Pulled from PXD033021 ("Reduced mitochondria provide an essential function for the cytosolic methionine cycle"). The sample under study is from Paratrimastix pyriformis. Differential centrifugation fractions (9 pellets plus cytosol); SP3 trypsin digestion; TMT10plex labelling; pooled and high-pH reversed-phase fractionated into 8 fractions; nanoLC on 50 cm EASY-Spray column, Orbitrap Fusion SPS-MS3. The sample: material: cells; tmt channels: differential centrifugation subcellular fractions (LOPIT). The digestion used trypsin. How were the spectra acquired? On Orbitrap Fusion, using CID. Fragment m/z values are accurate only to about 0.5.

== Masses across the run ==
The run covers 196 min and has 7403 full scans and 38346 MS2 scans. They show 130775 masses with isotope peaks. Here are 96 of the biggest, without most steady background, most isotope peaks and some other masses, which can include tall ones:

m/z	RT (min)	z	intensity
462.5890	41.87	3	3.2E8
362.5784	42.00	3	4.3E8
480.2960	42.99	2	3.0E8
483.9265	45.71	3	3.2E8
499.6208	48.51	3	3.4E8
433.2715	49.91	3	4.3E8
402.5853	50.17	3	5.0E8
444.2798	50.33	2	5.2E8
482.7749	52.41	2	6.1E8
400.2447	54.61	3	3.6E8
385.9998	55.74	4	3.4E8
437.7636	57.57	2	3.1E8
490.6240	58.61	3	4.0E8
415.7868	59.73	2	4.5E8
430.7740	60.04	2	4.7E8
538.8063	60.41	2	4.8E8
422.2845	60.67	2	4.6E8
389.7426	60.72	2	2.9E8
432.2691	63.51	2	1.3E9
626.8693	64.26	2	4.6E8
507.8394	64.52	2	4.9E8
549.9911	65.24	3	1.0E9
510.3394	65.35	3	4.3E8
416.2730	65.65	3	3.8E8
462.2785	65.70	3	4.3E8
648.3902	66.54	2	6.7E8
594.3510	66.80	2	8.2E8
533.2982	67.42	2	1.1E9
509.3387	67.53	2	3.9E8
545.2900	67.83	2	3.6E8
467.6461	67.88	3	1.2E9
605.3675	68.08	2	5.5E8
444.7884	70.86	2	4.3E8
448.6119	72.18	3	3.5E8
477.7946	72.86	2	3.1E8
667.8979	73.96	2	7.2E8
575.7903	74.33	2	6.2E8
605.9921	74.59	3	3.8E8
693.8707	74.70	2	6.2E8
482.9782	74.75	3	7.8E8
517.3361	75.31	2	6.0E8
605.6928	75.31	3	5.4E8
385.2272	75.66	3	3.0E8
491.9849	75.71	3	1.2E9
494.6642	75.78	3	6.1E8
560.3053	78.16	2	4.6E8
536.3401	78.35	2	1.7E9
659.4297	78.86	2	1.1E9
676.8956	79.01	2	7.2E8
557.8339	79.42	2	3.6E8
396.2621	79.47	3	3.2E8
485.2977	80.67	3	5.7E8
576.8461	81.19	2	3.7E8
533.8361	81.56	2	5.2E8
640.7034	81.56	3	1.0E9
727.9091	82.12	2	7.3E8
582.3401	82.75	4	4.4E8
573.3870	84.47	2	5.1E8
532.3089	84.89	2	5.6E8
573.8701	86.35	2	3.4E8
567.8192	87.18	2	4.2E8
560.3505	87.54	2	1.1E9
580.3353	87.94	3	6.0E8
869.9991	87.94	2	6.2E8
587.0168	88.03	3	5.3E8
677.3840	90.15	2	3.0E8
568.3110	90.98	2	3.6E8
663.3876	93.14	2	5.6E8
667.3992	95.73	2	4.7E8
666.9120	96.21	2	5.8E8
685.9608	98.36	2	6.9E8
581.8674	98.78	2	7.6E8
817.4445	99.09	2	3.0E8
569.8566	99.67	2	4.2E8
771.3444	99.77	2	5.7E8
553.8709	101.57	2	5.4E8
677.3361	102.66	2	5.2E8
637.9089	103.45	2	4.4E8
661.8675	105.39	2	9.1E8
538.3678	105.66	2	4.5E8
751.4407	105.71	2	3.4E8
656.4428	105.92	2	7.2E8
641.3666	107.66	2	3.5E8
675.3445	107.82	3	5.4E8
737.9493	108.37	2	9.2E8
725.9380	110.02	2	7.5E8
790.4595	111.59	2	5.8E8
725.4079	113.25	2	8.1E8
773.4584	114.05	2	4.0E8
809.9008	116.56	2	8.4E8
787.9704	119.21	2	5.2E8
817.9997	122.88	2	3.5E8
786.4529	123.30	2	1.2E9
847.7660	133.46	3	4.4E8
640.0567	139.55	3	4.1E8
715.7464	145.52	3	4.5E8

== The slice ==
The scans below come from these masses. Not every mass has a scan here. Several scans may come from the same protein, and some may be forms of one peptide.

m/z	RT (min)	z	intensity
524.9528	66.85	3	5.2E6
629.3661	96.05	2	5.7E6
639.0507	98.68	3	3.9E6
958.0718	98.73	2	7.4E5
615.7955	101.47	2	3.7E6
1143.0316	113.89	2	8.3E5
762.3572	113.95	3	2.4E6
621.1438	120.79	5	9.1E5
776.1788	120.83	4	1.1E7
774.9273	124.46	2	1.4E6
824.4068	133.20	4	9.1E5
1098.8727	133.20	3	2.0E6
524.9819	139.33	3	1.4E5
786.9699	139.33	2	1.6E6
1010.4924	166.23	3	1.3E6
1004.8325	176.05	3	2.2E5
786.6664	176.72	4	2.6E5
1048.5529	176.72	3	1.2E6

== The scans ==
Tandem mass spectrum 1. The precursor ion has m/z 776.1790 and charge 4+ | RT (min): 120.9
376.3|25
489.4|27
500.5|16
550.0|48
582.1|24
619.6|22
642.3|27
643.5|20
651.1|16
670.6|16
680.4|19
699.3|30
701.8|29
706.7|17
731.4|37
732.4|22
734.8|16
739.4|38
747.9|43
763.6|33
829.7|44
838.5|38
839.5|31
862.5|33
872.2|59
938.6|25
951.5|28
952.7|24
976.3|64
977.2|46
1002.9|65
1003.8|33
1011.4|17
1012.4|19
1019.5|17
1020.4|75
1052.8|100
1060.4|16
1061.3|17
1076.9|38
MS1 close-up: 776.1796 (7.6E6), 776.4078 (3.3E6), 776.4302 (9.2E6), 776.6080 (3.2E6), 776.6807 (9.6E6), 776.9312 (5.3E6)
Fragment annotation:
376.3,y1
489.4,y2
500.5,y6^2
550.0,y7^2
651.1,y14^3
680.4,y15^3
731.4,y4
732.4,y4 isotope
739.4,b4
838.5,b5
862.5,y5
951.5,b6
976.3,y14^2
1002.9,b15^2
1019.5,y15^2
Candidates: {"(tmt)-TYNMVIISPILERDEVHMNQIK(tmt)": 0.99}
Source protein: Beta-alanine synthase (PAPYR_7641, A0ABQ8UCJ0)

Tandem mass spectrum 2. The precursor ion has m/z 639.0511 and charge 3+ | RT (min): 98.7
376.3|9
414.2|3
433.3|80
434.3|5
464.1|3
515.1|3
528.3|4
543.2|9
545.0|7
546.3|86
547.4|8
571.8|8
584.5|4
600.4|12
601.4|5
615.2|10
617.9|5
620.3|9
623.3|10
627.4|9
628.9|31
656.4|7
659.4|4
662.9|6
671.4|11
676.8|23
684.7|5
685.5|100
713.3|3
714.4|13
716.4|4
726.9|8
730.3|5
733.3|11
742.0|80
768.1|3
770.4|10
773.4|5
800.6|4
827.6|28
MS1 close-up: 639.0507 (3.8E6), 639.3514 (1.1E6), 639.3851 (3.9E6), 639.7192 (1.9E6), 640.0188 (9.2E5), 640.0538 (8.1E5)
Fragment annotation:
376.3,y1
433.3,y2
434.3,y2 isotope
545.0,y9^2
546.3,y3
547.4,y3 isotope
571.8,b9^2
600.4,b10^2
615.2,b4
628.9,b11^2
659.4,y4
685.5,b12^2
714.4,b5
716.4,y5
742.0,b13^2
770.4,b14^2
773.4,y6
827.6,b6
Candidates: {"(tmt)-NTAVVISNNGGIIGK(tmt)": 0.99}
Source protein: Beta-alanine synthase (PAPYR_7641, A0ABQ8UCJ0)

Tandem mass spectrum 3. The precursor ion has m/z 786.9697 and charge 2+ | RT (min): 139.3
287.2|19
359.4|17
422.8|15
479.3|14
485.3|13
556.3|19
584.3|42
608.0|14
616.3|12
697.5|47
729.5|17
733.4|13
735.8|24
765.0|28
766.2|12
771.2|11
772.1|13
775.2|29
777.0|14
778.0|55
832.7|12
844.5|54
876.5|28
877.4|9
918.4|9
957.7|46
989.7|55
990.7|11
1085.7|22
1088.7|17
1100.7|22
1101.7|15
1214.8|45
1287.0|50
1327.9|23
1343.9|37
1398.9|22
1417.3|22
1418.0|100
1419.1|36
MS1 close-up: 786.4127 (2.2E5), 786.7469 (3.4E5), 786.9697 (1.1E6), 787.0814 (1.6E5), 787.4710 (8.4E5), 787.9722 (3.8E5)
Fragment annotation:
287.2,b1
359.4,y3
485.3,b3
584.3,b4
616.3,y5
697.5,b5
729.5,y6
778.0,prec-H2O^2
844.5,b6
876.5,y7
877.4,y7 isotope
957.7,b7
989.7,y8
990.7,y8 isotope
1085.7,b8
1088.7,y9
1214.8,b9
1287.0,y11
1327.9,b10
1398.9,b11
Candidates: {"(tmt)-GPTVLFLQELAR": 0.99}
Source protein: Beta-alanine synthase (PAPYR_7641, A0ABQ8UCJ0)

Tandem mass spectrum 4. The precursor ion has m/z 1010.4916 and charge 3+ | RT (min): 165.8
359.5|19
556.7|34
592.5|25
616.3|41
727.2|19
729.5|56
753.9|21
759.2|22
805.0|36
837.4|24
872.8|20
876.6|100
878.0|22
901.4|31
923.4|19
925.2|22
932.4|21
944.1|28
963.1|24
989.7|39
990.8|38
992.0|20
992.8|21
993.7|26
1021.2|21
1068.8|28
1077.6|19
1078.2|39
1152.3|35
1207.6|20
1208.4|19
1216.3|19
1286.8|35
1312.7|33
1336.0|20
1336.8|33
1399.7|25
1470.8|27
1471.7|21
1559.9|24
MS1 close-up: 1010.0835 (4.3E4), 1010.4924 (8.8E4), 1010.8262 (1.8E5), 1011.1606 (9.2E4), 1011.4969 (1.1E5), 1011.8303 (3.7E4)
Against scan 3, the neutral mass is about 1456.53 Da heavier. The peaks in common include that scan's y5, y6, y7, y8 and y11.
Fragment annotation:
592.5,b7^2
616.3,y5
729.5,y6
872.8,b13^2
876.6,y7
989.7,y8
1021.2,b16^2
1068.8,b17-H2O^2
1077.6,b17^2
1207.6,b19^2
1286.8,y11
1312.7,b8
1399.7,b9
1470.8,b10
1471.7,b10 isotope
1559.9,y14
Candidates: {"(tmt)-YPWC(cam)EM(ox)AESATN(deam)GPTVLFLQELAR": 0.80}
Source protein: Beta-alanine synthase (PAPYR_7641, A0ABQ8UCJ0), if the peptide is right

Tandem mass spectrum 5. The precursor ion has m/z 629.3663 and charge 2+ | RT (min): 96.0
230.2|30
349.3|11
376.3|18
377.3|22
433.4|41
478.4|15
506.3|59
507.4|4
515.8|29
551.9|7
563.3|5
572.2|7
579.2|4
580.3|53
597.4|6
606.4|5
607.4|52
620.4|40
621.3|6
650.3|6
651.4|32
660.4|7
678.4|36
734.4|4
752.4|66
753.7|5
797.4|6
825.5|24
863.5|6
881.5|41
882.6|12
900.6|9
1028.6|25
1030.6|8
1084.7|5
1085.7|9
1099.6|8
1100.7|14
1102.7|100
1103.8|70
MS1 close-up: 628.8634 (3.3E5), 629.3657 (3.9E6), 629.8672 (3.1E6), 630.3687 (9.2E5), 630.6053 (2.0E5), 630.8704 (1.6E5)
Fragment annotation:
349.3,a1
376.3,y1
377.3,b1
433.4,y2
478.4,a2
506.3,b2
507.4,b2 isotope
563.3,y3-NH3
579.2,a3
580.3,y3
607.4,b3
620.4,prec-H2O^2
650.3,a4
651.4,y4
660.4,b4-H2O
678.4,b4
734.4,y5-H2O
752.4,y5
797.4,a5
825.5,b5
863.5,y6-H2O
881.5,y6
Candidates: {"(tmt)-FETAFGK(tmt)": 0.99}
Source protein: Beta-alanine synthase (PAPYR_7641, A0ABQ8UCJ0)

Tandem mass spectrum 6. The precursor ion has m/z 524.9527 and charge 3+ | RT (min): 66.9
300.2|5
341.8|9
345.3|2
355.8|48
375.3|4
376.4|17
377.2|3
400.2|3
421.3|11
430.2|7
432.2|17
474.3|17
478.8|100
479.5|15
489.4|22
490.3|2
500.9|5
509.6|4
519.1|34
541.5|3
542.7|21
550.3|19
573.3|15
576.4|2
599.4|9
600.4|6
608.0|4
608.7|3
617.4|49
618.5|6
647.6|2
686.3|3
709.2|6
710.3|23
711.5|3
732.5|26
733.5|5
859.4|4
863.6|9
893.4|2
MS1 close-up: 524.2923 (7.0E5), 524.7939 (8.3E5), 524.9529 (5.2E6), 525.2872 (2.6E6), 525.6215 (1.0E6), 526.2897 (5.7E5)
Against scan 1, the neutral mass is about 1528.85 Da lighter. Shared peaks include scan 1's y1, y2, y6^2 and y7^2.
Fragment annotation:
345.3,b1
355.8,b4^2
376.4,y1
377.2,y1 isotope
421.3,b5^2
432.2,y5^2
474.3,b2
478.8,b6^2
489.4,y2
490.3,y2 isotope
500.9,y6^2
519.1,prec-H2O^3
542.7,b7^2
550.3,y7^2
573.3,b3
599.4,b8^2 or y3-H2O
617.4,y3
618.5,y3 isotope
710.3,b4
711.5,b4 isotope
732.5,y4
733.5,y4 isotope
863.6,y5
Candidates: {"(tmt)-DEVHMN(deam)QIK(tmt)": 0.90, "(tmt)-DEVHMNQ(deam)IK(tmt)": 0.05}
Source protein: Beta-alanine synthase (PAPYR_7641, A0ABQ8UCJ0)

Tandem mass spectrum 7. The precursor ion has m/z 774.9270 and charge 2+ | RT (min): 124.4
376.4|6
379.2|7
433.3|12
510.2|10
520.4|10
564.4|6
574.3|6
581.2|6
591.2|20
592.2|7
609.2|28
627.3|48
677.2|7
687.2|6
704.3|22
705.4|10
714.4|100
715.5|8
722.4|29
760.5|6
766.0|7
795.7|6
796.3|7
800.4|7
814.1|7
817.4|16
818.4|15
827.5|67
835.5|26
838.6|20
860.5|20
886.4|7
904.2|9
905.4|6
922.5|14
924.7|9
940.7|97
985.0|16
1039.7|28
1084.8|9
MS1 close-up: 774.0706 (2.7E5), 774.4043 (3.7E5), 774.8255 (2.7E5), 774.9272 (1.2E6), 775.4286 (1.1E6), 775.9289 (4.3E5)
Fragment annotation:
379.2,b3
510.2,b4
520.4,y9^2
581.2,a5
591.2,b5-H2O
609.2,b5
627.3,y5
704.3,b6-H2O
714.4,y6
715.5,y6 isotope
722.4,b6
766.0,prec-H2O^2
817.4,b7-H2O
827.5,y7
835.5,b7
922.5,b8
940.7,y8
1039.7,y9
Candidates: {"TYNMVIISPILER": 0.99}
Source protein: Beta-alanine synthase (PAPYR_7641, A0ABQ8UCJ0)

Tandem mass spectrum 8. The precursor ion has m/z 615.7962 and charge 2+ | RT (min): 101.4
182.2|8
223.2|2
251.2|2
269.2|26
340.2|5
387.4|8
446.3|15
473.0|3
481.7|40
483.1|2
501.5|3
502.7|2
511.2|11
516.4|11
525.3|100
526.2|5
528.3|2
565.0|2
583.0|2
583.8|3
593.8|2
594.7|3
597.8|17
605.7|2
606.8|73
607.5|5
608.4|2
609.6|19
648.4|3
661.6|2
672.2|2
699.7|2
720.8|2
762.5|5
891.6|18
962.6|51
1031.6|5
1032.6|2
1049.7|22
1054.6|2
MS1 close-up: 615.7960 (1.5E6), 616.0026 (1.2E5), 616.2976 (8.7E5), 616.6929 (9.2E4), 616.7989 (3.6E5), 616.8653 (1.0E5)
Fragment annotation:
182.2,y1
251.2,y2-H2O
269.2,y2
340.2,y3
501.5,b3
606.8,prec-H2O^2
648.4,b4
762.5,b5
891.6,b6
962.6,b7
1031.6,b8-H2O
1049.7,b8
Candidates: {"(tmt)-VGDFNEASY": 0.99}
Source protein: Beta-alanine synthase (PAPYR_7641, A0ABQ8UCJ0)

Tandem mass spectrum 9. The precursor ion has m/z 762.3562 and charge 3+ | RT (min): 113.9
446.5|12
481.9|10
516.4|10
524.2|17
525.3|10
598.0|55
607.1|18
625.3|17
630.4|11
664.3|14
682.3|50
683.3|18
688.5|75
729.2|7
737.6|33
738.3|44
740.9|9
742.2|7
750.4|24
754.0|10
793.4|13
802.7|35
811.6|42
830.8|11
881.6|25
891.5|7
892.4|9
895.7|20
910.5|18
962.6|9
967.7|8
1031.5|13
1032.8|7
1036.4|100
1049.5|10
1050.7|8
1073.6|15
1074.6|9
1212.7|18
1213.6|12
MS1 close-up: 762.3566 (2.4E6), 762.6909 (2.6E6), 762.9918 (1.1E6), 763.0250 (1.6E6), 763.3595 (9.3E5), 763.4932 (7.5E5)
Compared with scan 8, this peptide measures about 1054.47 Da heavier. The peaks in common include scan 8's b6, b7 and b8.
Fragment annotation:
524.2,y5
598.0,b9-H2O^2
607.1,b9^2
625.3,y6
630.4,b4-H2O
664.3,y7-H2O
682.3,y7
683.3,y7 isotope
688.5,b10^2
729.2,b11-H2O^2
738.3,b11^2
793.4,y8-H2O or b12-H2O^2
802.7,b12^2
811.6,y8
830.8,b13^2
881.6,b14^2
891.5,b6
910.5,y9
962.6,b7
967.7,b16^2
1031.5,b8-H2O
1036.4,b17^2
1049.5,b8
1073.6,y10
1074.6,y10 isotope
1212.7,b9
1213.6,b9 isotope
Candidates: {"(tmt)-VGDFNEASYYVEGTDGHPV": 0.99}
Source protein: Beta-alanine synthase (PAPYR_7641, A0ABQ8UCJ0)

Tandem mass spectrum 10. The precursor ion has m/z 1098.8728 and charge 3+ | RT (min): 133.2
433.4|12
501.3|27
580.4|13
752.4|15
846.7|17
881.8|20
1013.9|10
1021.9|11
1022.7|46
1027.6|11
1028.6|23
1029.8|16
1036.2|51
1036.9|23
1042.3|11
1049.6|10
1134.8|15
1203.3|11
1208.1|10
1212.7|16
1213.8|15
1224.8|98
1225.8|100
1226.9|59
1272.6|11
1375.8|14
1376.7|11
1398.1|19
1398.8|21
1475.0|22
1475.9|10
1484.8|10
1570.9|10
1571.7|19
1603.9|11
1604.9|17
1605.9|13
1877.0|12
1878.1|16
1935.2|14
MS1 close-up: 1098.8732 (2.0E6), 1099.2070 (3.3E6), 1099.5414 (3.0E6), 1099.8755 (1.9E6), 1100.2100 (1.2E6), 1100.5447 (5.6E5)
Compared with scan 9, this peptide measures about 1009.55 Da heavier. The peaks in common include scan 9's b8, b9 and b17^2.
Fragment annotation:
433.4,y2
501.3,b3
580.4,y3
752.4,y5
846.7,y14^2
881.8,b14^2 or y6
1028.6,y7
1029.8,y7 isotope
1036.2,b17^2
1042.3,y17^2
1049.6,b8
1212.7,b9
1224.8,y9
1272.6,b21^2
1375.8,b10
1376.7,b10 isotope
1398.1,y23^2
1475.0,b11 or y25-H2O^2
1603.9,b12
1877.0,b15
1878.1,b15 isotope
Candidates: {"(tmt)-VGDFNEASYYVEGTDGHPVFETAFGK(tmt)": 0.99}
Source protein: Beta-alanine synthase (PAPYR_7641, A0ABQ8UCJ0)

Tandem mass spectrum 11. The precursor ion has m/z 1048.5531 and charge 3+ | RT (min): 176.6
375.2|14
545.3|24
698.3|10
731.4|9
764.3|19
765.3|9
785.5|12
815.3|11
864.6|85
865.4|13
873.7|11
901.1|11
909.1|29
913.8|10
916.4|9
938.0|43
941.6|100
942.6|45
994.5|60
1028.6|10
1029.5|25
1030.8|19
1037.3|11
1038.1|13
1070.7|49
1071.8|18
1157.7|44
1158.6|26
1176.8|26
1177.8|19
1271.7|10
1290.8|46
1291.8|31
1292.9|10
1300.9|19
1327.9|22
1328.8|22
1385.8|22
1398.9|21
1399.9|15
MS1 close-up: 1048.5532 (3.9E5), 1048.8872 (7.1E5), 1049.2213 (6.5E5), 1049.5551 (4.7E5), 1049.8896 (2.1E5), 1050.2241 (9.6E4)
Fragment annotation:
375.2,y3
545.3,y5
731.4,y6
785.5,b6
864.6,b15-H2O^2
873.7,b15^2
909.1,b16^2
916.4,b7
941.6,y8
942.6,y8 isotope
994.5,b18^2
1028.6,b19-H2O^2
1029.5,b8
1070.7,y9
1071.8,y9 isotope
1157.7,y10
1158.6,y10 isotope
1176.8,b9
1177.8,b9 isotope
1290.8,b10
1291.8,b10 isotope
1327.9,y12
1398.9,y13
1399.9,y13 isotope
Candidates: {"(tmt)-ALNGAEMIFNPSATVAGLSEPLWGIEAR": 0.90}
Source protein: Beta-alanine synthase (PAPYR_7641, A0ABQ8UCJ0)

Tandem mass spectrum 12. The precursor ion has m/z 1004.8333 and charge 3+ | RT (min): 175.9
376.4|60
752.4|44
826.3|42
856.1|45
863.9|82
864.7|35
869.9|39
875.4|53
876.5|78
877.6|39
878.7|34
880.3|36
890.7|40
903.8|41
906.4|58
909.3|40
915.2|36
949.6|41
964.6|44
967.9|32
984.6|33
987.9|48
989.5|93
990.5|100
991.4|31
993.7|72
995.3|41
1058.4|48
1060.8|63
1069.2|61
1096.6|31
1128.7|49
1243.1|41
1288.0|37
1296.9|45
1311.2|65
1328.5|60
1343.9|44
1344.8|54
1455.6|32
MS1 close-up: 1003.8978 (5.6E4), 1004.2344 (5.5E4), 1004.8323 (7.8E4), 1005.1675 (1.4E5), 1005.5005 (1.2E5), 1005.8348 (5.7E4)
Fragment annotation:
863.9,b13^2
876.5,y7
877.6,y7 isotope
989.5,y8
1069.2,b17^2
1096.6,b6
1343.9,y12
Candidates: {"(tmt)-YPWC(cam)EMAESATNGPTVLFLQELAR": 0.60}
Source protein: Beta-alanine synthase (PAPYR_7641, A0ABQ8UCJ0), if the peptide is right

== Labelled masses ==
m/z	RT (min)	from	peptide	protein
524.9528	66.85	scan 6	(tmt)-DEVHMN(deam)QIK(tmt) (site uncertain)	Beta-alanine synthase (A0ABQ8UCJ0)
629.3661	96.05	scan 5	(tmt)-FETAFGK(tmt)	Beta-alanine synthase (A0ABQ8UCJ0)
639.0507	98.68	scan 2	(tmt)-NTAVVISNNGGIIGK(tmt)	Beta-alanine synthase (A0ABQ8UCJ0)
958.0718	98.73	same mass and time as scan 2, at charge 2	(tmt)-NTAVVISNNGGIIGK(tmt)	Beta-alanine synthase (A0ABQ8UCJ0)
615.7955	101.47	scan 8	(tmt)-VGDFNEASY	Beta-alanine synthase (A0ABQ8UCJ0)
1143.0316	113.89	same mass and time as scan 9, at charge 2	(tmt)-VGDFNEASYYVEGTDGHPV	Beta-alanine synthase (A0ABQ8UCJ0)
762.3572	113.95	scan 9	(tmt)-VGDFNEASYYVEGTDGHPV	Beta-alanine synthase (A0ABQ8UCJ0)
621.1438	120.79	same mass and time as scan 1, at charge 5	(tmt)-TYNMVIISPILERDEVHMNQIK(tmt)	Beta-alanine synthase (A0ABQ8UCJ0)
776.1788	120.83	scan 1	(tmt)-TYNMVIISPILERDEVHMNQIK(tmt)	Beta-alanine synthase (A0ABQ8UCJ0)
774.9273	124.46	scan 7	TYNMVIISPILER	Beta-alanine synthase (A0ABQ8UCJ0)
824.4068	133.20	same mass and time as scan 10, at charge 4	(tmt)-VGDFNEASYYVEGTDGHPVFETAFGK(tmt)	Beta-alanine synthase (A0ABQ8UCJ0)
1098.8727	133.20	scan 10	(tmt)-VGDFNEASYYVEGTDGHPVFETAFGK(tmt)	Beta-alanine synthase (A0ABQ8UCJ0)
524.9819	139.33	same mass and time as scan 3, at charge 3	(tmt)-GPTVLFLQELAR	Beta-alanine synthase (A0ABQ8UCJ0)
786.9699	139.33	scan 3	(tmt)-GPTVLFLQELAR	Beta-alanine synthase (A0ABQ8UCJ0)
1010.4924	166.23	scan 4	(tmt)-YPWC(cam)EM(ox)AESATN(deam)GPTVLFLQELAR (uncertain)	Beta-alanine synthase (A0ABQ8UCJ0), if the peptide is right
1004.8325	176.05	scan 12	(tmt)-YPWC(cam)EMAESATNGPTVLFLQELAR (uncertain)	Beta-alanine synthase (A0ABQ8UCJ0), if the peptide is right
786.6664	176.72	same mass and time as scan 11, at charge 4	(tmt)-ALNGAEMIFNPSATVAGLSEPLWGIEAR	Beta-alanine synthase (A0ABQ8UCJ0)
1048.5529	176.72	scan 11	(tmt)-ALNGAEMIFNPSATVAGLSEPLWGIEAR	Beta-alanine synthase (A0ABQ8UCJ0)

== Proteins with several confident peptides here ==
- Scans 1, 2, 3, 5, 6, 7, 8, 9, 10 and 11: 10 peptides of Beta-alanine synthase (PAPYR_7641, A0ABQ8UCJ0). These scans cover residues 148-196, 205-230 and 249-276 of its 410 residues. Scans 4 and 12 may belong here too.